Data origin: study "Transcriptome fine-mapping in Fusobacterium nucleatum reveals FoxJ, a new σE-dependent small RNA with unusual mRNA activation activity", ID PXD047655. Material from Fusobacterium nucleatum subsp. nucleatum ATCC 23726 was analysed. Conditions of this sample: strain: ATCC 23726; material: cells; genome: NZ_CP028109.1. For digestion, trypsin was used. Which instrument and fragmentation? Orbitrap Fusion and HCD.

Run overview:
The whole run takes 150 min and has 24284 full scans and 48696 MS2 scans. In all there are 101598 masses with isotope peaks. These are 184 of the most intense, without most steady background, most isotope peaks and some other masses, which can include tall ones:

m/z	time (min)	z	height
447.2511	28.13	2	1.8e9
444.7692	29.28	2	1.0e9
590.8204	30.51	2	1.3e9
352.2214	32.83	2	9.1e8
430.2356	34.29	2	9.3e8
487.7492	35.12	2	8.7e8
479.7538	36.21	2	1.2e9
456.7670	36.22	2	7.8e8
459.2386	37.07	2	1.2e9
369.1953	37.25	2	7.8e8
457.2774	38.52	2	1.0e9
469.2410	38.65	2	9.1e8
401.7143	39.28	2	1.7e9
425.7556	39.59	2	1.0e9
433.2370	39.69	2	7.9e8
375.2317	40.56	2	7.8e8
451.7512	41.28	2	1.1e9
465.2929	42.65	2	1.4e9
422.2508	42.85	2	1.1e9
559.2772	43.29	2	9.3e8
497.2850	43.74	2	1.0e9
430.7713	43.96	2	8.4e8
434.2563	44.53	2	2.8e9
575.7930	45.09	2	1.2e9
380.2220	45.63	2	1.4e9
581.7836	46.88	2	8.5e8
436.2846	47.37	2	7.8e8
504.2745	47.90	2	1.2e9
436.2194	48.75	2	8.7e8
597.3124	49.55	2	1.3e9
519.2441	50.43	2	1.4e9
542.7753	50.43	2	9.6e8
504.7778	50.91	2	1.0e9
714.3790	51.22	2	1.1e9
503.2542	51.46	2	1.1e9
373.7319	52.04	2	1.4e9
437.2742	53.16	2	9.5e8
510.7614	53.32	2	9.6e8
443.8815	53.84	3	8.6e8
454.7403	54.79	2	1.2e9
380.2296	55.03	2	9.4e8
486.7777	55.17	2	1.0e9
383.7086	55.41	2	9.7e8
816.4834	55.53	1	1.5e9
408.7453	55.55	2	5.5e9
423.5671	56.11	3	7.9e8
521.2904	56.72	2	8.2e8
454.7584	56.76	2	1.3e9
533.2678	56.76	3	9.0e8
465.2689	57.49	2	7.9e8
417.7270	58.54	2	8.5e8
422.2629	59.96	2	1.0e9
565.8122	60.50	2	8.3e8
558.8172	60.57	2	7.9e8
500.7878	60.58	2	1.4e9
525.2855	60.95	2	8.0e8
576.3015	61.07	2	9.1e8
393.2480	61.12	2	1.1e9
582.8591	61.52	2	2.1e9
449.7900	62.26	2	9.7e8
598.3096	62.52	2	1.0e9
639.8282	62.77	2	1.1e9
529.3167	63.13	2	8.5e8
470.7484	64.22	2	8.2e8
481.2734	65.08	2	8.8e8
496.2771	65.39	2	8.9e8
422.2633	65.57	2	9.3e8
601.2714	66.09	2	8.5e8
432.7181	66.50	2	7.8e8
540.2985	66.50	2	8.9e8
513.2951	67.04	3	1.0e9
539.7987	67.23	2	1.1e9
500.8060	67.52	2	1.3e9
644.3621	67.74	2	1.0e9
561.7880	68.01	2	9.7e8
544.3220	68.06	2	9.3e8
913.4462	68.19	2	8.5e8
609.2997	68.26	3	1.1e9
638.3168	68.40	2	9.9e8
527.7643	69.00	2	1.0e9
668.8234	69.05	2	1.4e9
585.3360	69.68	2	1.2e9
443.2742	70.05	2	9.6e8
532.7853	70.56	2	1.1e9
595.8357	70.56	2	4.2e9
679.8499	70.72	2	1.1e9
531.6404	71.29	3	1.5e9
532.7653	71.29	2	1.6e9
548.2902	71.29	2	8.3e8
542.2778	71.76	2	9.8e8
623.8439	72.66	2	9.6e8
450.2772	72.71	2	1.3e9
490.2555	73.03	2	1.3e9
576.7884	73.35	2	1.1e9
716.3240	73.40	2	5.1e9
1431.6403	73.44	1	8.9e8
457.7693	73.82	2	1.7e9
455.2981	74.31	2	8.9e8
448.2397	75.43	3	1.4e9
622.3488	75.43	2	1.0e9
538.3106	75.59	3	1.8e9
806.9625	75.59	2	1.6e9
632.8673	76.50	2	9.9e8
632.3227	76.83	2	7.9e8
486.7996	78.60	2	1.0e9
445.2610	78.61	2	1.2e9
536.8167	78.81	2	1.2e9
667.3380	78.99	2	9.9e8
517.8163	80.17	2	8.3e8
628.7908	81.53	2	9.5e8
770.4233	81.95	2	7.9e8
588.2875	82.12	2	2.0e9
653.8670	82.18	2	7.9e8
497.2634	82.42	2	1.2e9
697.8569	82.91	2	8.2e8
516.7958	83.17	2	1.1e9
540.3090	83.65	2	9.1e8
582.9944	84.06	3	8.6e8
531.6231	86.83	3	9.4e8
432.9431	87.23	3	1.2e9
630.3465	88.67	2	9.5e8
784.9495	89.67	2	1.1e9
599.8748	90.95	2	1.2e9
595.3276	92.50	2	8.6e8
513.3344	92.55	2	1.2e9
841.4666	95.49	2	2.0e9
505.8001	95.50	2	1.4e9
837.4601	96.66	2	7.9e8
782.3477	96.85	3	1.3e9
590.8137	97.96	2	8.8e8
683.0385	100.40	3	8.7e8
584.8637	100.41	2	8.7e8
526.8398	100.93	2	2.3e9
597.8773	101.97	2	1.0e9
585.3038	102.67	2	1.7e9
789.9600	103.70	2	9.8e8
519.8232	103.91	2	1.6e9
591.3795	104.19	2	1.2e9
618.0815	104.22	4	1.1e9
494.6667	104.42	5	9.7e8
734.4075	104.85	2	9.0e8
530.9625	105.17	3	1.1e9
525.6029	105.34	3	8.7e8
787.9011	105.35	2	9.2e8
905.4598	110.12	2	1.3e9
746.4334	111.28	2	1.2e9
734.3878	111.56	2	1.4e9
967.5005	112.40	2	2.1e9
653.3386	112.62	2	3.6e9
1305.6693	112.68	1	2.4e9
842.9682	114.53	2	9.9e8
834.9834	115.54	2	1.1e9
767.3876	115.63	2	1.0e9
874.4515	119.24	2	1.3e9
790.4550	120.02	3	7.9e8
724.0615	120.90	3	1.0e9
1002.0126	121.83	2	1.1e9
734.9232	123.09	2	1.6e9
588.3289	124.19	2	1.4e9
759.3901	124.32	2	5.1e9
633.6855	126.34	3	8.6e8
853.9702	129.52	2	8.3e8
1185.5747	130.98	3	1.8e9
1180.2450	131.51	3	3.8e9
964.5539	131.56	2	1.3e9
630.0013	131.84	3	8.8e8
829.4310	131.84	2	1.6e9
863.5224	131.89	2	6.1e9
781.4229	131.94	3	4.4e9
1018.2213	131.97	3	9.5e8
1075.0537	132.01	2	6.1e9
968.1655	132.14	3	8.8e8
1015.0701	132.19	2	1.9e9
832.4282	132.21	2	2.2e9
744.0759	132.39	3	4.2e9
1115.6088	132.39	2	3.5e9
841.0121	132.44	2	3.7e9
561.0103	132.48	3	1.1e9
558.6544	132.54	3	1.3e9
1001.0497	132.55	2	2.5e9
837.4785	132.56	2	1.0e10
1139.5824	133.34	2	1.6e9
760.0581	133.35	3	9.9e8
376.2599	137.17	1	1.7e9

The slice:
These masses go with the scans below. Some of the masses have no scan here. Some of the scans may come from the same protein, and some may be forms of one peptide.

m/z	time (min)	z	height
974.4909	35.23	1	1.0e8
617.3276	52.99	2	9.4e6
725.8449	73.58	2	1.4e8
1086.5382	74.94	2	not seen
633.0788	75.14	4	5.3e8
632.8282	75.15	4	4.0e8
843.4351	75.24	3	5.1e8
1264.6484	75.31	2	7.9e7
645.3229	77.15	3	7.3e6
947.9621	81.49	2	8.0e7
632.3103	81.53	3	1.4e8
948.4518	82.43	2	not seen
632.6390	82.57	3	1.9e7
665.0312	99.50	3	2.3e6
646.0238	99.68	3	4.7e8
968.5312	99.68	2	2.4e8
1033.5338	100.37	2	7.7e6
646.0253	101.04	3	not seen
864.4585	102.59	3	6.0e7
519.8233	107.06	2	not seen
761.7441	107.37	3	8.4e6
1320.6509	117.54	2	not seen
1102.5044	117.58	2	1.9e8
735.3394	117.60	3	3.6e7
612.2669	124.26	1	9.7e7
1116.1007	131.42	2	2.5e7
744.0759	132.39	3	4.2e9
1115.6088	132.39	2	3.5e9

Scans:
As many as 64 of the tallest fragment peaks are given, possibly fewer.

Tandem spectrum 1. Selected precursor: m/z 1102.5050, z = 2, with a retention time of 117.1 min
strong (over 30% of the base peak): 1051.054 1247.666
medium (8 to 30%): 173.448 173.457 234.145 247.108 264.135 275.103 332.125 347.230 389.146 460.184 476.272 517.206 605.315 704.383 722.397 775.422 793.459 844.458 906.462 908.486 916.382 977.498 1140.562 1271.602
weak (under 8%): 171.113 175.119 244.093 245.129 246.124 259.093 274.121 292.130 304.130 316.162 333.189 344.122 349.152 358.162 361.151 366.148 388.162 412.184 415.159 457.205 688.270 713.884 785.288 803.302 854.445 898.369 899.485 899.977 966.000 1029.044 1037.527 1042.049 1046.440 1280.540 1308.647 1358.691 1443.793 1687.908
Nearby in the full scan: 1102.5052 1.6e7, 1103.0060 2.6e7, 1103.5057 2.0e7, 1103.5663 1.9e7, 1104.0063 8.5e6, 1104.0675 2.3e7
Peptide call: QYGGAGGDNLMYAMAVEELSK (99%)
Protein: Acyl-CoA dehydrogenase, C-terminal domain protein (bcd2, D5RDU9)
Peak labels: b4-NH3 389.146, b10-NH3 916.382, y5 605.315, y10 1140.562, y2 234.145, b3-NH3 332.125, a2 264.135, b5-NH3 460.184, y9 977.498, y8 906.462, y3 347.230, y4 476.272, y7 775.422, y6 704.383, y11 1271.602, b2-NH3 275.103, b6-NH3 517.206, b3 349.152, b8-H2O 688.270, internal-EE 259.093, b9-NH3 803.302, b2-H2O 274.121, b4-H2O 388.162, internal-AV 171.113, internal-VEE 358.162, b2 292.130, internal-MYA 366.148, b11-H2O 1046.440, b13-H2O 1280.540, internal-GGDN 344.122

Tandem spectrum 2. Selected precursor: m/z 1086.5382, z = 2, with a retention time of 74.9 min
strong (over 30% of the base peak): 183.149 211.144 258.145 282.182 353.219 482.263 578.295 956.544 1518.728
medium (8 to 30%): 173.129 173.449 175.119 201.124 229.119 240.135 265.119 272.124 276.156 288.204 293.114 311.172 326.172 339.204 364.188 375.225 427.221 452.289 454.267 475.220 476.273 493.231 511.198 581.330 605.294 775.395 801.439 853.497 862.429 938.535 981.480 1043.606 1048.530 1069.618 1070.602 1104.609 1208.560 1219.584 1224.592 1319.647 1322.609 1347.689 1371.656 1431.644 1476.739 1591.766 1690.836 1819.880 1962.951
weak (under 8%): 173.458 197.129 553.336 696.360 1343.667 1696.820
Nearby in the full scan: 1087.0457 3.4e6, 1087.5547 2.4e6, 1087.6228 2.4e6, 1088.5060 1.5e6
Peptide call: PIAAEVDENERFPVETVEK (90%)
Protein: Acyl-CoA dehydrogenase, C-terminal domain protein (bcd2, D5RDU9)
Peak labels: a2 183.149, b3 282.182, b2 211.144, b5 482.263, y2-H2O 258.145, b4 353.219, internal-TV 201.124, y2 276.156, internal-TV-CO 173.129, y4 476.273, y13 1591.766, b14-H2O^2 775.395, y14 1690.836, y12 1476.739, y3 375.225, a5 454.267, b12 1371.656, y7 801.439, y9 1104.609, y17^2 981.480, b6 581.330, y15 1819.880, b11 1224.592, y11 1347.689, internal-EV 229.119, internal-PVE 326.172, internal-AAE 272.124, internal-PVET 427.221, a6 553.336, b15 1696.820, internal-PV 197.129, b7 696.360, a12 1343.667

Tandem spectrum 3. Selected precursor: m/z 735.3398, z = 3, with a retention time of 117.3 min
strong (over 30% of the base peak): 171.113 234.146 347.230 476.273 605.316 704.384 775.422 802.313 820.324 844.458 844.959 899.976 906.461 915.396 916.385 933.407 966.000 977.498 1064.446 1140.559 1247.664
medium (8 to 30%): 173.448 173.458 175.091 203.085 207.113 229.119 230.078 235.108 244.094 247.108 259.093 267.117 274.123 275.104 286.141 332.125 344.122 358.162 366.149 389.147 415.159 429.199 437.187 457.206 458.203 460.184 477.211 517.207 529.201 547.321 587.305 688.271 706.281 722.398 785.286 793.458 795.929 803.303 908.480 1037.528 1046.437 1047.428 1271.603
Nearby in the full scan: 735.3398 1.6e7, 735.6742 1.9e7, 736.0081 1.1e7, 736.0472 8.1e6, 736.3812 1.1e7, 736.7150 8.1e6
The same neutral mass as scan 1, at another charge and at about the same time. Shared peaks include scan 1's y4, y5, y6, y7, y8, y9, y10 and y11.
Peptide call: QYGGAGGDNLMYAMAVEELSK (99%)
Protein: Acyl-CoA dehydrogenase, C-terminal domain protein (bcd2, D5RDU9)
Peak labels: b9 820.324, b10-NH3 916.385, y7 775.422, y6 704.384, y8 906.461, y5 605.316, y9 977.498, y2 234.146, y10 1140.559, b10 933.407, internal-AV 171.113, y4 476.273, b9-H2O 802.313, b11 1064.446, b10-H2O 915.396, y3 347.230, b9-NH3 803.303, b5-NH3 460.184, b4-NH3 389.147, internal-VEE 358.162, b11-NH3 1047.428, internal-AVEE 429.199, internal-AM 203.085, b11-H2O 1046.437, internal-YA 235.108, internal-YA-CO 207.113, internal-EE 259.093, internal-MYA 366.149, b6-NH3 517.207, b8 706.281, internal-VE 229.119, internal-DN 230.078, b2-H2O 274.123, internal-GGDN 344.122, b3-NH3 332.125, b8-H2O 688.271, y11 1271.603, b5 477.211, y5-H2O 587.305, internal-YAMA 437.187, internal-AM-CO 175.091, b2-NH3 275.104

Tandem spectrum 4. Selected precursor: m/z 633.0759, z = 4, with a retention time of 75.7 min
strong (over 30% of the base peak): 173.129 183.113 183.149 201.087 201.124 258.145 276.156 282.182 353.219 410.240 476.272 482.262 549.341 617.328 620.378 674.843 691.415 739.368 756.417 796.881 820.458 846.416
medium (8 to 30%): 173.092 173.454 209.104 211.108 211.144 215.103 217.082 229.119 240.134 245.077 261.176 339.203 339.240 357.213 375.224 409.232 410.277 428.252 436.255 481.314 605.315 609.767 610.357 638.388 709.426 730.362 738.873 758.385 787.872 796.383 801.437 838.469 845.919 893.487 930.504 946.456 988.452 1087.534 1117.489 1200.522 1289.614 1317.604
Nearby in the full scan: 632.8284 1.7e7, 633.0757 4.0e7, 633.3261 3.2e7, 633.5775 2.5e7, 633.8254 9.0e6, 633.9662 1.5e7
Against scan 2, this peptide measures about 357.21 Da heavier. The peaks in common include that scan's y2, y3, y4 and y7.
Peptide call: EVKPIAAEVDEN(+0.98)ERFPVETVEK (99%)
Protein: Acyl-CoA dehydrogenase, C-terminal domain protein (bcd2, D5RDU9)
Peak labels: y10^2 617.328, y13^2 796.881, y2-H2O 258.145, b6-H2O 620.378, y2 276.156, a2 201.124, y12^2 739.368, b7-H2O 691.415, y14^2 846.416, b5-H2O 549.341, b8-H2O 820.458, y4 476.272, y11^2 674.843, internal-PIA 282.182, internal-PI-CO 183.149, internal-AE 201.087, internal-PIAA 353.219, internal-PIAAE 482.262, b8 838.469, b7 709.426, b6 638.388, y3 375.224, internal-KPIA 410.277, y5 605.315, y7 801.437, internal-VD 215.103, y12-H2O^2 730.362, internal-DE 245.077, b2 229.119, b4-H2O 436.255, internal-DE-CO 217.082, y13-H2O^2 787.872, y8-H2O 930.504, b2-H2O 211.108, internal-AE-CO 173.092, y16^2 946.456, internal-PI 211.144, b3-H2O 339.203, b3 357.213, internal-KPI 339.240

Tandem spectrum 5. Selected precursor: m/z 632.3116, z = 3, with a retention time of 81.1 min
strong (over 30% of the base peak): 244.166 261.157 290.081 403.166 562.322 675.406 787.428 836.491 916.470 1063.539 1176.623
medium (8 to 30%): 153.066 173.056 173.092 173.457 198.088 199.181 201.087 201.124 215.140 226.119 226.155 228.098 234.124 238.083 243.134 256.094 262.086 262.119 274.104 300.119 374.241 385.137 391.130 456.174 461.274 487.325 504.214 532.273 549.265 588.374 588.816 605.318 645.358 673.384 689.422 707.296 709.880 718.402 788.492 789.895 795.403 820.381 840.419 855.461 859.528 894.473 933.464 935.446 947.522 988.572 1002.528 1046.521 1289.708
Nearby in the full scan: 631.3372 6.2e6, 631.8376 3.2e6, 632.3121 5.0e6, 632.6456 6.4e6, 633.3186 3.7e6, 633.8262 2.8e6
Peptide call: GSATC(+57.02)ELIFENC(+57.02)RIPK (99%)
Protein: Acyl-CoA dehydrogenase, C-terminal domain protein (bcd2, D5RDU9)
Peak labels: y8 1063.539, y2 244.166, y7 916.470, y9 1176.623, y6 787.428, internal-C(+57.02)EL 403.166, b3-H2O 198.088, y8^2 532.273, internal-TC(+57.02)E 391.130, y9^2 588.816, y12^2 789.895, y10^2 645.358, y10 1289.708, y11^2 709.880, y5 673.384, internal-TC(+57.02)EL 504.214, y8-NH3 1046.521, y13^2 840.419, y2-H2O 226.155
Probably mixed in: NFFHLEETVK/2 at m/z 632.32, with b2 262.119, y5 605.318, y6 718.402, y7 855.461, y8 1002.528

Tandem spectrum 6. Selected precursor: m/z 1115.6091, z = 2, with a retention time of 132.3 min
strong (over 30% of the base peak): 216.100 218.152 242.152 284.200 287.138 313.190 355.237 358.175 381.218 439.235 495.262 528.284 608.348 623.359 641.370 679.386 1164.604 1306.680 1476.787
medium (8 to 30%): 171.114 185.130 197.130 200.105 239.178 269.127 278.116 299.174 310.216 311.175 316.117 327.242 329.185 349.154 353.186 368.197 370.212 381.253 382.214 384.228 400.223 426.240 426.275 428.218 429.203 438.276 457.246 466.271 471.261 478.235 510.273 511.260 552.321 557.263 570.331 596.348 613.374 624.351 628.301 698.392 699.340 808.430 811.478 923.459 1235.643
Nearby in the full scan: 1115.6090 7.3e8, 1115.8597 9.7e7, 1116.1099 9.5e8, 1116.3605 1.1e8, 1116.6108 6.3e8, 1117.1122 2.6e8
Peptide call: IGIASQALGIAAGALDEAINYAK (99%)
Protein: Acyl-CoA dehydrogenase, C-terminal domain protein (bcd2, D5RDU9)
Peak labels: y4 495.262, internal-ASQ 287.138, internal-GIA 242.152, b7 641.370, y5 608.348, y13 1306.680, b3 284.200, internal-QAL 313.190, internal-ASQA 358.175, b4 355.237, y6 679.386, y3 381.218, y15 1476.787, y11 1164.604, y2 218.152, b7-H2O 623.359, y7 808.430, a4 327.242, internal-ASQ-H2O 269.127, y12 1235.643, b6-H2O 552.321, internal-GIAS 329.185, internal-DEA 316.117, internal-IASQ 400.223, y4-NH3 478.235, b6 570.331, y8 923.459, internal-ALDE 429.203, b2 171.114, internal-AIN 299.174, internal-AAG 200.105, internal-EAIN 428.218, internal-NYA 349.154, b9 811.478, internal-QALG 370.212, a7 613.374

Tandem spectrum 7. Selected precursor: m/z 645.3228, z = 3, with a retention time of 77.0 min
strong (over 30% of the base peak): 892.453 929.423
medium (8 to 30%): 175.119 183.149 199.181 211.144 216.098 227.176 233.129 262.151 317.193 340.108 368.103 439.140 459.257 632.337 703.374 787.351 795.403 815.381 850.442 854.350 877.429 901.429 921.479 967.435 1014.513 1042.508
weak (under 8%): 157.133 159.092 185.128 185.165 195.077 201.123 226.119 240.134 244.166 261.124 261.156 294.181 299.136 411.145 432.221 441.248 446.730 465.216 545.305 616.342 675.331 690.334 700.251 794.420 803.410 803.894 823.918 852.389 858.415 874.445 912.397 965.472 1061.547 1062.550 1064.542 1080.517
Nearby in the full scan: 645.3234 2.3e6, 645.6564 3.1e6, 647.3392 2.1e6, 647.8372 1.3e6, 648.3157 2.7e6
Peptide call: AAWRESNNLPYSLDAAR (99%)
Protein: Acyl-CoA dehydrogenase, C-terminal domain protein (bcd2, D5RDU9)
Peak labels: y8 892.453, b8 929.423, y6 632.337, y7 795.403, b7 815.381, y3 317.193, a9 1014.513, a8 901.429, y1 175.119, internal-PY-CO 233.129, internal-LP-CO 183.149, internal-LP 211.144, b9 1042.508, y4 432.221, y5 545.305, y14^2 803.410, internal-SL 201.123, imm. W 159.092, b8^2 465.216, internal-PY 261.124, b8-NH3 912.397, y8^2 446.730, y8-H2O 874.445

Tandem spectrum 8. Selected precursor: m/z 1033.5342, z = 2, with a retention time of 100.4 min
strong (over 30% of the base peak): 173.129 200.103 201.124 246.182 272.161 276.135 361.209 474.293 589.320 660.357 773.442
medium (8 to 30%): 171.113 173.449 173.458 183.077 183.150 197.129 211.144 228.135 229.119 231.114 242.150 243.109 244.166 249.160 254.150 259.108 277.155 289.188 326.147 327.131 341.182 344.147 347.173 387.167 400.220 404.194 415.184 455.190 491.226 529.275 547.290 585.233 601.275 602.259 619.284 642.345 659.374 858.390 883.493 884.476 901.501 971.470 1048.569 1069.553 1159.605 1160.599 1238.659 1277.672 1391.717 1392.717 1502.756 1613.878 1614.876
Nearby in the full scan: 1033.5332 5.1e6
Peptide call: SLAQFQNTQFQIAN(+0.98)LDVK (99%)
Protein: Acyl-CoA dehydrogenase, C-terminal domain protein (bcd2, D5RDU9)
Peak labels: b2 201.124, y5 589.320, a2 173.129, y2 246.182, y6 660.357, y4 474.293, y3 361.209, internal-AQ 200.103, internal-QF 276.135, b3 272.161, y7 773.442, b4 400.220, a3 244.166, y9 1048.569, internal-N(+0.98)LD 344.147, internal-N(+0.98)L 229.119, internal-QFQ 404.194, y11 1277.672, internal-AN(+0.98)LD 415.184, y12 13C 1392.717, y8 901.501, internal-AQF 347.173, internal-QN 243.109, b5 547.290, internal-FQNT 491.226, y12 1391.717, b3-H2O 254.150, internal-QI 242.150, y8-NH3 884.476, y6-H2O 642.345, y13-NH3 1502.756, y10-NH3 13C 1160.599, b5-H2O 529.275, y10-NH3 1159.605, y8-H2O 883.493

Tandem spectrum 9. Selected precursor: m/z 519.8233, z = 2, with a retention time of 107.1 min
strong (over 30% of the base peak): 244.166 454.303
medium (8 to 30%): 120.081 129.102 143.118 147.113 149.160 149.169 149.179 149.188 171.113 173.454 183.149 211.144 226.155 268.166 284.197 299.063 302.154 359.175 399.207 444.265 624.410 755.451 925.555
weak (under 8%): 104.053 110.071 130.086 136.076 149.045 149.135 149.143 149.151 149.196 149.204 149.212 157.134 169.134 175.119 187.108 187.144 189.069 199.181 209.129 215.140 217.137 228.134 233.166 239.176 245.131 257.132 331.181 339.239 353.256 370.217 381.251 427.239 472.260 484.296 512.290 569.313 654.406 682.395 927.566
Peptide call: IGIMGIPIPK (99%)
Protein: Acyl-CoA dehydrogenase, C-terminal domain protein (bcd2, D5RDU9)
Peak labels: y2 244.166, y4 454.303, y7 755.451, internal-IP-CO 183.149, y6 624.410, b2 171.113, y9 925.555, internal-GIP 268.166, y2-H2O 226.155, y1-H2O 129.102, internal-IP 211.144, internal-MGIP 399.207, a2 143.118, internal-GIMG 359.175, internal-GIM 302.154, y1 147.113, b3 284.197, a5 444.265, b5 472.260, internal-IM-CO 217.137, y1-NH3 130.086, internal-IM 245.131, imm. M 104.053, internal-GIPI 381.251, b7 682.395, internal-MG 189.069, y3-H2O 339.239, a7 654.406

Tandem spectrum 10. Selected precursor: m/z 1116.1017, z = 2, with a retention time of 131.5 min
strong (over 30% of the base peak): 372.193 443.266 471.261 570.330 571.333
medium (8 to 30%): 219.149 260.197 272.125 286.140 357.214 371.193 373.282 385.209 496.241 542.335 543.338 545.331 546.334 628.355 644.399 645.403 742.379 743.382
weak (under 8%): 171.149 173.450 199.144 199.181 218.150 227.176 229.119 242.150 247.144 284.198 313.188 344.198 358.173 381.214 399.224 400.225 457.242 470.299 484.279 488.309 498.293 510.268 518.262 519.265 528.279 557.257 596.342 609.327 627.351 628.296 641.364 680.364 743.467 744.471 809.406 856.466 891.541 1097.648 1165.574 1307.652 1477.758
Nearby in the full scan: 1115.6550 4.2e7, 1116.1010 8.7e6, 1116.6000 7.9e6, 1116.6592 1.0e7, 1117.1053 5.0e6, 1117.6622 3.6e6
Peptide call: unknown

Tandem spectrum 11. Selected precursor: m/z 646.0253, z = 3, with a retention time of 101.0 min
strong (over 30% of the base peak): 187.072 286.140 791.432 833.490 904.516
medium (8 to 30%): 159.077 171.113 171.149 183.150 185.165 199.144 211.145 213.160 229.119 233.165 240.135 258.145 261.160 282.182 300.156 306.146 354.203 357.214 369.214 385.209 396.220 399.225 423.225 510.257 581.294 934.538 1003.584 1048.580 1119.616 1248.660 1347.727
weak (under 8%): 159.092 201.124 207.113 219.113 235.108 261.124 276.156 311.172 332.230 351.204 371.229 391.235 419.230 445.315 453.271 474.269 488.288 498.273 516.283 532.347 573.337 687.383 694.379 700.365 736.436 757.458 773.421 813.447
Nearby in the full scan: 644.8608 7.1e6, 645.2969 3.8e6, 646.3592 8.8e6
Peptide call: GISAFIVEANTPGFSIGKK (99%)
Protein: Acyl-CoA dehydrogenase, C-terminal domain protein (bcd2, D5RDU9)
Peak labels: y8 833.490, internal-SAF 306.146, b3 258.145, b3-H2O 240.135, b2 171.113, y12 1248.660, internal-VEA 300.156, y11 1119.616, y9 934.538, y10 1048.580, y13 1347.727, internal-ISAF 419.230, y5 532.347, y3 332.230, y7 736.436, b4-H2O 311.172, y10-NH3^2 516.283, y4 445.315
Probably mixed in: GEVVLPLASFEK/2 at m/z 644.86, with b2 187.072, y2 276.156, b3 286.140, b4 385.209, y3 423.225, y4 510.257, y5 581.294, y6 694.379, y7 791.432, y8 904.516, y9 1003.584

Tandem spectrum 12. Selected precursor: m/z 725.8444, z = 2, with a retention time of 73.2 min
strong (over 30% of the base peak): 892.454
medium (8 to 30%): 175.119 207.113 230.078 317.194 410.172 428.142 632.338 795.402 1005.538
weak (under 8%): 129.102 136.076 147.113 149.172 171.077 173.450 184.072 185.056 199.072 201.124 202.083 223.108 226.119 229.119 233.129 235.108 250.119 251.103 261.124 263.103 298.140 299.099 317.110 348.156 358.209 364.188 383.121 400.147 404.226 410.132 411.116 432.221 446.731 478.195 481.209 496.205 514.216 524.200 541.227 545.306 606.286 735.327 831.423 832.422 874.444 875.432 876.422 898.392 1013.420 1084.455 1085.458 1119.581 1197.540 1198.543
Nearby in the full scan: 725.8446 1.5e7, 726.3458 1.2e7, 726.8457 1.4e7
Relative to scan 7, this peptide measures about 483.27 Da lighter. Shared peaks include scan 7's y1, y3, y4, y5, y6, y7, y8 and y8^2.
Peptide call: ESN(+0.98)NLPYSLDAAR (90%) or ESNN(+0.98)LPYSLDAAR (5%)
The fragments leave the site open.
Protein: Acyl-CoA dehydrogenase, C-terminal domain protein (bcd2, D5RDU9)
Peak labels (first sequence): y8 892.454, internal-N(+0.98)N 230.078, y3 317.194, y6 632.338, y7 795.402, y1 175.119, b4-H2O 428.142, y9 1005.538, internal-N(+0.98)N-CO 202.083, internal-YS 251.103, b5-H2O 541.227, internal-PY-CO 233.129, y8^2 446.731, internal-SN(+0.98)N 317.110, y4 432.221, imm. Y 136.076, internal-SL 201.124, y5 545.306, b2-H2O 199.072, internal-LD 229.119, internal-YSL 364.188, y8-NH3 875.432, internal-SN(+0.98)N-H2O 299.099, y8-H2O 874.444, internal-PY 261.124, internal-PYS 348.156, y10 1119.581, internal-YS-CO 223.108

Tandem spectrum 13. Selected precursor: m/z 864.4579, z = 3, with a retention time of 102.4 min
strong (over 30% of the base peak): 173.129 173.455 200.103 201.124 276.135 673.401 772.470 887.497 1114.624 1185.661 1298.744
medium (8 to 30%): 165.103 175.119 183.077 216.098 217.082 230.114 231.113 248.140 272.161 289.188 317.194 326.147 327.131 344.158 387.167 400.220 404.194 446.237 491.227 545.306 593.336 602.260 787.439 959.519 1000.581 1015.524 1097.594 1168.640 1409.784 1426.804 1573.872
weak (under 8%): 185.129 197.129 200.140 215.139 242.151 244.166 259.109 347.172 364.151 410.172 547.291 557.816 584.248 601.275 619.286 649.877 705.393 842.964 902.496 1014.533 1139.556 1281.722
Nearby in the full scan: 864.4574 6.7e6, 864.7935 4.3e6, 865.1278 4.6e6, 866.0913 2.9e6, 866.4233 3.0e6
Against scan 8, this peptide measures about 525.30 Da heavier. Shared peaks include that scan's b2, b3, b4 and b5. Shifted by that mass: scan 8's y5 to 1114.624 (y10 here), y6 to 1185.661 (y11 here), y7 to 1298.744 (y12 here), y8 to 1426.804 (y13 here), y9 to 1573.872 (y14 here).
Peptide call: SLAQFQNTQFQIANLDVKVEAAR (99%)
Protein: Acyl-CoA dehydrogenase, C-terminal domain protein (bcd2, D5RDU9)
Peak labels: a2 173.129, y11 1185.661, b2 201.124, y10 1114.624, y7 772.470, y12 1298.744, internal-QF 276.135, y8 887.497, internal-AQ 200.103, y6 673.401, y5 545.306, y4 446.237, b3 272.161, y9 1000.581, y14 1573.872, y13 1426.804, y3 317.194, y1 175.119, b18-NH3^2 1015.524, internal-QNT 344.158, b4 400.220, y14^2 787.439, y10-NH3 1097.594, internal-TQ 230.114, y11-NH3 1168.640, y11^2 593.336, y13-NH3 1409.784, internal-QF-CO 248.140, internal-QNT-H2O 326.147, internal-FQNT 491.227, internal-NT 216.098, internal-QFQ 404.194, y10^2 557.816, y13-NH3^2 705.393, y15-NH3^2 842.964, a3 244.166, y12^2 649.877, y18-NH3^2 1014.533, internal-QI 242.151, internal-AQF 347.172, y12-NH3 1281.722, internal-LA 185.129, b5 547.291

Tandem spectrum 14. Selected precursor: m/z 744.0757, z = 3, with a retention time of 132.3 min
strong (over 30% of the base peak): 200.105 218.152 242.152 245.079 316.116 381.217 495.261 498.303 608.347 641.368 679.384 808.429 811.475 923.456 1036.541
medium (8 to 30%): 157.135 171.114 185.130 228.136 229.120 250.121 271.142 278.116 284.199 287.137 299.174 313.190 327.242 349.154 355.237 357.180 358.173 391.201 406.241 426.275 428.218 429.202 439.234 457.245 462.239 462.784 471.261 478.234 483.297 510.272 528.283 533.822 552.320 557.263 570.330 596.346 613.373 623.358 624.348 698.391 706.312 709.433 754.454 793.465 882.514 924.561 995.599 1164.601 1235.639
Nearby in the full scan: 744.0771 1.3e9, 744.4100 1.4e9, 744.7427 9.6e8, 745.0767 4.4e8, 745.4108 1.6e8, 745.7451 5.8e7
The same neutral mass as scan 6, in a different charge state and at about the same time. Shared peaks include that scan's y3, y4, y5, y6, y7, y8, y11 and y12.
Peptide call: IGIASQALGIAAGALDEAINYAK (99%)
Protein: Acyl-CoA dehydrogenase, C-terminal domain protein (bcd2, D5RDU9)
Peak labels: y4 495.261, y8 923.456, b9 811.475, b7 641.368, y3 381.217, y5 608.347, y6 679.384, internal-DEA 316.116, y2 218.152, y7 808.429, internal-QA 200.105, internal-GIA 242.152, y9 1036.541, internal-DE 245.079, internal-ALDE 429.202, b10 924.561, b9-H2O 793.465, y11 1164.601, y4-NH3 478.234, b4 355.237, internal-LD 229.120, internal-NY 278.116, b7-H2O 623.358, internal-QAL 313.190, b3 284.199, b6 570.330, internal-AIN 299.174, internal-NYA 349.154, internal-IA-CO 157.135, b8 754.454, internal-ASQ 287.137, internal-IN 228.136, internal-IA 185.130, b2 171.114, b6-H2O 552.320, b11 995.599, internal-NY-CO 250.121, a4 327.242, internal-INY 391.201, internal-EAIN 428.218, b7-NH3 624.348, internal-ASQA 358.173, y12 1235.639, internal-AAGA 271.142, internal-GALD 357.180, a7 613.373, internal-AINY 462.239

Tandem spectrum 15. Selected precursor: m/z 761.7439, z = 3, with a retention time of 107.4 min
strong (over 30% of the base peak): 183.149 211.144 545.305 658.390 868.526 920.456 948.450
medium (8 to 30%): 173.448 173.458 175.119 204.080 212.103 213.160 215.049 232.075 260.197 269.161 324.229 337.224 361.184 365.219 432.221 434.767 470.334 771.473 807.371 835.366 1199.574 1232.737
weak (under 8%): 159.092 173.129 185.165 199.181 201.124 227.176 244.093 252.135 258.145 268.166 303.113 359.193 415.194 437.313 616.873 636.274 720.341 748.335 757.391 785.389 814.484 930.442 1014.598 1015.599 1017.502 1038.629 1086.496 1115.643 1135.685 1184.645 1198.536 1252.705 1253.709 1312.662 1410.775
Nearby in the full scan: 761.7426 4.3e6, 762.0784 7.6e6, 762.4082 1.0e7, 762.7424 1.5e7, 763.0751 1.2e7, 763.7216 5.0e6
Peptide call: AC(+57.02)ATTGVIVSAHTSLGTWPILK (90%)
Protein: Acyl-CoA dehydrogenase, C-terminal domain protein (bcd2, D5RDU9)
Peak labels: b2 232.075, y4 470.334, a2 204.080, y2 260.197, y13 1410.775, imm. W 159.092, y10 1115.643, y11 13C 1253.709, y7 814.484, b3 303.113, y9 13C 1015.599, y9 1014.598, y11 1252.705

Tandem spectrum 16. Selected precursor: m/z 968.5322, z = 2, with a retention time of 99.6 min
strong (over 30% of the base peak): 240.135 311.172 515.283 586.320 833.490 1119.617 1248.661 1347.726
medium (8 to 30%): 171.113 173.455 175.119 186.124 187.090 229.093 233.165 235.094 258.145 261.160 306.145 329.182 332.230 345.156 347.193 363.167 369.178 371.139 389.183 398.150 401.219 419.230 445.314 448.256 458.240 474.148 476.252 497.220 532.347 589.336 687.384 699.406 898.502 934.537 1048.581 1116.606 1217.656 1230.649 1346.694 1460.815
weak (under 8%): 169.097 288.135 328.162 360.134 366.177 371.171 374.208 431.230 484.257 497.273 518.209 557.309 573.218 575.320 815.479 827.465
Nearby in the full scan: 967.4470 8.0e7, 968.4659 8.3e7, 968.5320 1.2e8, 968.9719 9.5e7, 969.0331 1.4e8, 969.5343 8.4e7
Same neutral mass as scan 11, at another charge. Shared peaks include scan 11's y4, y5, y8, y9, y10, y11, y12 and y13.
Peptide call: GISAFIVEANTPGFSIGKK (99%)
Protein: Acyl-CoA dehydrogenase, C-terminal domain protein (bcd2, D5RDU9)
Peak labels: y8 833.490, y13 1347.726, b3-H2O 240.135, y12 1248.661, b4-H2O 311.172, y11 1119.617, b5 476.252, internal-SAF 306.145, a5 448.256, b3 258.145, b5-H2O 458.240, y5 532.347, y10 1048.581, y14 1460.815, y9 934.537, y3 332.230, b4 329.182, b2 171.113, internal-GK 186.124, internal-ISAF 419.230, y4 445.314, internal-FI-CO 233.165, y12-H2O 1230.649, b6 589.336, internal-PGFS 389.183, internal-FI 261.160, internal-SAF-H2O 288.135, y8-H2O 815.479
Probably mixed in: MMGGNVETFAAQLAPAAEK/2 at m/z 968.47, with y3 347.193, y5 515.283, y6 586.320, y7 699.406, y8 827.465, y9 898.502, y11 1116.606, y12 1217.656, y13 1346.694

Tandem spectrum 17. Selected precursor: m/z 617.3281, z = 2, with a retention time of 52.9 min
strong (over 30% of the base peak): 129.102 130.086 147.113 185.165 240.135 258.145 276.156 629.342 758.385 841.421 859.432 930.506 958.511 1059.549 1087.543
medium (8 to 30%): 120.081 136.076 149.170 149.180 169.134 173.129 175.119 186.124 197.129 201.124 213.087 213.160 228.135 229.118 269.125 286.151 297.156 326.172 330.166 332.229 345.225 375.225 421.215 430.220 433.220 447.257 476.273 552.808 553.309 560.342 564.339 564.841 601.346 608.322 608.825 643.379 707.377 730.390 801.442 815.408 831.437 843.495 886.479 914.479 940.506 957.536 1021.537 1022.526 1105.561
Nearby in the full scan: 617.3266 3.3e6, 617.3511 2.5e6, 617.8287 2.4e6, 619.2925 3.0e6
Relative to scan 2, this peptide measures about 938.42 Da lighter. Shared peaks include scan 2's y2, y3, y4 and y7. Moved by the same mass: that scan's b15 to 758.385 (b6 here).
Peptide call: ERFPVETVEK (99%)
Protein: Acyl-CoA dehydrogenase, C-terminal domain protein (bcd2, D5RDU9)
Peak labels: y2-H2O 258.145, y1-H2O 129.102, y1 147.113, b6 758.385, b7 859.432, y1-NH3 130.086, y2 276.156, b7-H2O 841.421, b5 629.342, a9 1059.549, b9 1087.543, b2-NH3 269.125, b2 286.151, a7 831.437, a6 730.390, y4 476.273, b3 433.220, internal-TV 201.124, b7-H2O^2 421.215, a5 601.346, y3 375.225, b7^2 430.220, internal-TV-CO 173.129, y7 801.442, prec-H2O^2 13C 608.825, internal-VE 229.118, prec-H2O^2 608.322, internal-PVE 326.172, y9^2 13C 553.309, internal-PV 197.129, y9^2 552.808, imm. F 120.081, internal-VET 330.166, internal-PV-CO 169.134

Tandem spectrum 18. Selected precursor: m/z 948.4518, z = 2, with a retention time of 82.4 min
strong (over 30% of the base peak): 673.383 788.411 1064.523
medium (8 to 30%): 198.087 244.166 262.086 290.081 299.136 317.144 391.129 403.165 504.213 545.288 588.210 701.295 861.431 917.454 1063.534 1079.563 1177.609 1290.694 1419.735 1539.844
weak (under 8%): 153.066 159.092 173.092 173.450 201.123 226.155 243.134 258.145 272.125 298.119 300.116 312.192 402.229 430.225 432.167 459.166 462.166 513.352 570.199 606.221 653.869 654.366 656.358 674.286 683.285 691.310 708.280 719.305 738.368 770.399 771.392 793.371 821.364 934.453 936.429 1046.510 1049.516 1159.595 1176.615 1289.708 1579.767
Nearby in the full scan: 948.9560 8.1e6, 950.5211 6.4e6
Compared with scan 5, this peptide measures about 0.98 Da heavier. Recurring here: scan 5's y2 and y5. Shifted by that mass: scan 5's y6 to 788.411, y7 to 917.454, y8 to 1064.523, y9 to 1177.609, y10 to 1290.694.
Peptide call: GSATC(+57.02)ELIFEN(+0.98)C(+57.02)RIPK (99%)
Protein: Acyl-CoA dehydrogenase, C-terminal domain protein (bcd2, D5RDU9)
Peak labels: y5 673.383, y8 1064.523, y6 788.411, y9 1177.609, y2 244.166, internal-C(+57.02)E 290.081, internal-C(+57.02)EL 403.165, y7 917.454, y10 1290.694, b3-H2O 198.087, b4 317.144, internal-TC(+57.02)E 391.129, b7-H2O 701.295, b4-H2O 299.136, y11 1419.735, b6-H2O 588.210, internal-TC(+57.02) 262.086, internal-TC(+57.02)EL 504.213, y5-NH3 656.358, b7 719.305, y8-H2O 1046.510, y4 513.352, internal-C(+57.02)RI 430.225, y12 1579.767, y2-H2O 226.155, b6 606.221, b5-H2O 459.166, a7 691.310, internal-ATC(+57.02)E 462.166, internal-EL 243.134, y9-H2O 1159.595, internal-N(+0.98)C(+57.02)R 432.167, internal-AT 173.092

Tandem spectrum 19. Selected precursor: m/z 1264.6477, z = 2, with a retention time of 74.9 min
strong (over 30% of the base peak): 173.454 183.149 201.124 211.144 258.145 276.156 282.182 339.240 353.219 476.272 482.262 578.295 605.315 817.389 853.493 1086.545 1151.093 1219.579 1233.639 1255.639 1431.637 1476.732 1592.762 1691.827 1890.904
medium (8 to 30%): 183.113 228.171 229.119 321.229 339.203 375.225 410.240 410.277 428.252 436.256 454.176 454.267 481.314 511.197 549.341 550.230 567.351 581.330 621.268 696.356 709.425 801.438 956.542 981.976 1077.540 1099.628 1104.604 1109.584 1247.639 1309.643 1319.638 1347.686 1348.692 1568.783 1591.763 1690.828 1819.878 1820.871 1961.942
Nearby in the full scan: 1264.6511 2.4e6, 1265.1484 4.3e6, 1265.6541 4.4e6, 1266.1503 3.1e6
Against scan 4, the neutral mass is about 0.99 Da lighter. Recurring here: that scan's b2, b7, y2, y3, y4, y5 and y7.
Peptide call: EVKPIAAEVDENERFPVETVEK (99%)
Protein: Acyl-CoA dehydrogenase, C-terminal domain protein (bcd2, D5RDU9)
Peak labels: y19^2 1086.545, internal-PIA 282.182, a2 201.124, internal-PIAA 353.219, y12 1476.732, internal-PIAAE 482.262, y2-H2O 258.145, y13 13C 1592.762, y2 276.156, y4 476.272, y5 605.315, internal-KPI 339.240, y14 13C 1691.827, y16 1890.904, prec-H2O^2 1255.639, y10 1233.639, y14 1690.828, internal-KPIA 410.277, y13 1591.763, b4 454.267, y9 1104.604, y17 1961.942, b5-H2O 549.341, y3 375.225, y7 801.438, y15 13C 1820.871, b5 567.351, b7 709.425, y11 13C 1348.692, internal-PIAAEV 581.330, b19^2 1077.540, b2 229.119, y15 1819.878, y11 1347.686, b3-H2O 339.203, b4-H2O 436.256

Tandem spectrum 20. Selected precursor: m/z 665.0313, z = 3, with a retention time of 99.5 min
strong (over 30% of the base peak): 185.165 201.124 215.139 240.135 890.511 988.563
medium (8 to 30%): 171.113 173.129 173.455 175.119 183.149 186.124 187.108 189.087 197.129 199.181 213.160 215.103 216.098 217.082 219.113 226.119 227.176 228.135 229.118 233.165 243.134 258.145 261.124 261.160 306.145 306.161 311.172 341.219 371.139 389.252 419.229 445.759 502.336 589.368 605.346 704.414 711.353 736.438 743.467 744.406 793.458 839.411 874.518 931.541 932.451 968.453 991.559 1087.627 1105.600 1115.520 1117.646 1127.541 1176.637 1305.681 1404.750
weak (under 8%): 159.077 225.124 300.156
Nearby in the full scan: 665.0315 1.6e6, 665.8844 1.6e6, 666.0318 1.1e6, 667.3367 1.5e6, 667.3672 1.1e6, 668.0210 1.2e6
Against scan 11, the neutral mass is about 57.02 Da heavier. The peaks in common include scan 11's b2 and b3. Shifted by that mass: that scan's y3 to 389.252, y4 to 502.336, y5 to 589.368, y7 to 793.458, y8 to 890.511.
Peptide call: GISAFIVEANTPGFSIGKK(+57.02) (65%) or GISAFIVEANTPGFSIGK(+57.02)K (10%)
The fragments leave the site open.
Protein: Acyl-CoA dehydrogenase, C-terminal domain protein (bcd2, D5RDU9), if the peptide is right
Peak labels (first sequence): y8 890.511, b3-H2O 240.135, internal-SAF 306.145, b2 171.113, y3 389.252, b3 258.145, b4-H2O 311.172, y11 1176.637, y1-NH3 187.108, y10 1105.600, y12 1305.681, y7 793.458, y8^2 445.759, y5 589.368, y1-H2O 186.124, y9 991.559, y6 736.438, y13 1404.750, y4 502.336, internal-ISAF 419.229, internal-VEA 300.156

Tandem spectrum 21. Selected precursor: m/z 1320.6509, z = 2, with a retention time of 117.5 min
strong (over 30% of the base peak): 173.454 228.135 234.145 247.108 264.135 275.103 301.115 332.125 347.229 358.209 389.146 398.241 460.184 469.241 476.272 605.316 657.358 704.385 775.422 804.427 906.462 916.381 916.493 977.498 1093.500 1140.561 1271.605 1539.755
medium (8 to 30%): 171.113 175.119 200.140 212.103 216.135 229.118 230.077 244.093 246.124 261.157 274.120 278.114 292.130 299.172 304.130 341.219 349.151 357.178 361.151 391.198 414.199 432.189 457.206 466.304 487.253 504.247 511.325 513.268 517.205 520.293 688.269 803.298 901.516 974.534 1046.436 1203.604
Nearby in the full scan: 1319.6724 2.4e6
Peptide call: PIPKEYGGAGGDNLMYAMAVEELSK (90%)
Protein: Acyl-CoA dehydrogenase, C-terminal domain protein (bcd2, D5RDU9) (or a close relative)
Peak labels: y10 1140.561, y9 977.498, y2 234.145, y5 605.316, y11 1271.605, y7 775.422, y8 906.462, y4 476.272, y6 704.385, y3 347.229, internal-AGGD 301.115, internal-AMA 274.120, internal-YGGA 349.151, internal-GGD 230.077, internal-YGG 278.114, y2-H2O 216.135

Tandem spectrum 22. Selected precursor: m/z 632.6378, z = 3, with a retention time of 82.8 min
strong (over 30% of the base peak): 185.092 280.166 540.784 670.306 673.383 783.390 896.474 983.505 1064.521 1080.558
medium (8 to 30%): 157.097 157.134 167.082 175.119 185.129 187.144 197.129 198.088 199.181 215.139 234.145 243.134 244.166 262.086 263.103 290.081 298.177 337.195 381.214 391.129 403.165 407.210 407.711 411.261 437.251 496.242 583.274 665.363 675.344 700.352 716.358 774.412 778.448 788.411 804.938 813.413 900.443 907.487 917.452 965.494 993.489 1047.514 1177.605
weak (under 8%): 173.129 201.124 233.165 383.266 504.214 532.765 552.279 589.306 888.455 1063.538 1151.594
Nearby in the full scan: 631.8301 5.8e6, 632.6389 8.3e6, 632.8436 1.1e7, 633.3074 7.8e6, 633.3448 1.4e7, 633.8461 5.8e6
Same neutral mass as scan 18, in a different charge state and at about the same time. Shared peaks include that scan's y2, y5, y6, y7, y8 and y9.
Peptide call: GSATC(+57.02)ELIFEN(+0.98)C(+57.02)RIPK (90%)
Protein: Acyl-CoA dehydrogenase, C-terminal domain protein (bcd2, D5RDU9)
Peak labels: y5 673.383, y8 1064.521, y6 788.411, y7 917.452, y2 244.166, b3-H2O 198.088, y9 1177.605, y5^2 337.195, y9^2 589.306, y8^2 532.765

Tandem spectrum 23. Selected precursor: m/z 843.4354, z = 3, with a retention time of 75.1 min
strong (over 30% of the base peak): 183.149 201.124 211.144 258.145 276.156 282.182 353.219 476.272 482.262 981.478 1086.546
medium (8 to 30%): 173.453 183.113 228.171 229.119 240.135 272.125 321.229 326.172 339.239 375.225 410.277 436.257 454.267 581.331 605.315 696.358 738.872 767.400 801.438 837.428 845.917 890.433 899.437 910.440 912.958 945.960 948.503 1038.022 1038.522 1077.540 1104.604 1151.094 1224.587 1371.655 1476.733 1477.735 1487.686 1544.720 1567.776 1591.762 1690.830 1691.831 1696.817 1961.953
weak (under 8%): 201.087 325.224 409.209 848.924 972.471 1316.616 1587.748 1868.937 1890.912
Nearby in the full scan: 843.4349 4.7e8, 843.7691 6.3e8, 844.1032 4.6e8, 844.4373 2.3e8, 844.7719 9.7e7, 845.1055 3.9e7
Same neutral mass as scan 19, in a different charge state and at about the same time. Shared peaks include scan 19's y7, y9, y12, y13, y14, y16, y17 and y19^2.
Peptide call: EVKPIAAEVDENERFPVETVEK (99%)
Protein: Acyl-CoA dehydrogenase, C-terminal domain protein (bcd2, D5RDU9)
Peak labels: internal-PI-CO 183.149, y19^2 1086.546, a2 201.124, y2-H2O 258.145, y17^2 981.478, internal-PIA 282.182, internal-PI 211.144, y2 276.156, y4 476.272, internal-PIAAE 482.262, internal-PIAA 353.219, y16^2 945.960, y18^2 13C 1038.522, y13 1591.762, y7 801.438, y5 605.315, y3 375.225, b19^2 1077.540, y12^2 738.872, y14 13C 1691.831, y18^2 1038.022, b2 229.119, b4 454.267, internal-VK 228.171, y15^2 910.440, y14 1690.830, y12 13C 1477.735, internal-PVE 326.172, internal-AAE 272.125, y9 1104.604, internal-PIAAEV 581.331, b4-H2O 436.257, y12 1476.733, y20^3 767.400, internal-KPI 339.239, prec-H2O^3 837.428, y14^2 845.917, b16^2 912.958, y8 948.503, internal-KPIA 410.277, y17 1961.953, y17-H2O^2 972.471, y16 1890.912, internal-AE 201.087, internal-VKP 325.224

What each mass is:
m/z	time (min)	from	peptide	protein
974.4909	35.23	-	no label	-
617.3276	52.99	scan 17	ERFPVETVEK	bcd2
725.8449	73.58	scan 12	ESN(+0.98)NLPYSLDAAR (site uncertain)	bcd2
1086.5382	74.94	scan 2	PIAAEVDENERFPVETVEK	bcd2
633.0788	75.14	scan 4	EVKPIAAEVDEN(+0.98)ERFPVETVEK	bcd2
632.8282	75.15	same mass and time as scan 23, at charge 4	EVKPIAAEVDENERFPVETVEK	bcd2
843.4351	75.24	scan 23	EVKPIAAEVDENERFPVETVEK	bcd2
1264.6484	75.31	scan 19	EVKPIAAEVDENERFPVETVEK	bcd2
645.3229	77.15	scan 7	AAWRESNNLPYSLDAAR	bcd2
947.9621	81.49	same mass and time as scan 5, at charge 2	GSATC(+57.02)ELIFENC(+57.02)RIPK	bcd2
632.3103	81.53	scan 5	GSATC(+57.02)ELIFENC(+57.02)RIPK	bcd2
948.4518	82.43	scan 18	GSATC(+57.02)ELIFEN(+0.98)C(+57.02)RIPK	bcd2
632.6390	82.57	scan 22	GSATC(+57.02)ELIFEN(+0.98)C(+57.02)RIPK	bcd2
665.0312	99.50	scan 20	GISAFIVEANTPGFSIGKK(+57.02) (uncertain)	bcd2, if the peptide is right
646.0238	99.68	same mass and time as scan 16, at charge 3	GISAFIVEANTPGFSIGKK	bcd2
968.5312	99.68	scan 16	GISAFIVEANTPGFSIGKK	bcd2
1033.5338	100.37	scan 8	SLAQFQNTQFQIAN(+0.98)LDVK	bcd2
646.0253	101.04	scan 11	GISAFIVEANTPGFSIGKK	bcd2
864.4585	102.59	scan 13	SLAQFQNTQFQIANLDVKVEAAR	bcd2
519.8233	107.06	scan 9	IGIMGIPIPK	bcd2
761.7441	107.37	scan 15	AC(+57.02)ATTGVIVSAHTSLGTWPILK	bcd2
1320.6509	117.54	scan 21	PIPKEYGGAGGDNLMYAMAVEELSK	bcd2 (or a close relative)
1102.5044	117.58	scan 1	QYGGAGGDNLMYAMAVEELSK	bcd2
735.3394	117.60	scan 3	QYGGAGGDNLMYAMAVEELSK	bcd2
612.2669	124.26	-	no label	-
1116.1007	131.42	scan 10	no label	-
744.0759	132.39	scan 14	IGIASQALGIAAGALDEAINYAK	bcd2
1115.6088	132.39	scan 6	IGIASQALGIAAGALDEAINYAK	bcd2

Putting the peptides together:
- Scans 1, 2, 3, 4, 5, 6, 7, 8, 9, 11, 12, 13, 14, 15, 16, 17, 18, 19, 21, 22 and 23: 14 peptides of Acyl-CoA dehydrogenase, C-terminal domain protein (bcd2, D5RDU9). These scans cover residues 23-44, 48-100, 182-200, 208-223, 246-268, 276-298 and 304-320 of its 381 residues. 1 of the peptides could also come from a close relative. Scan 20 may belong here too.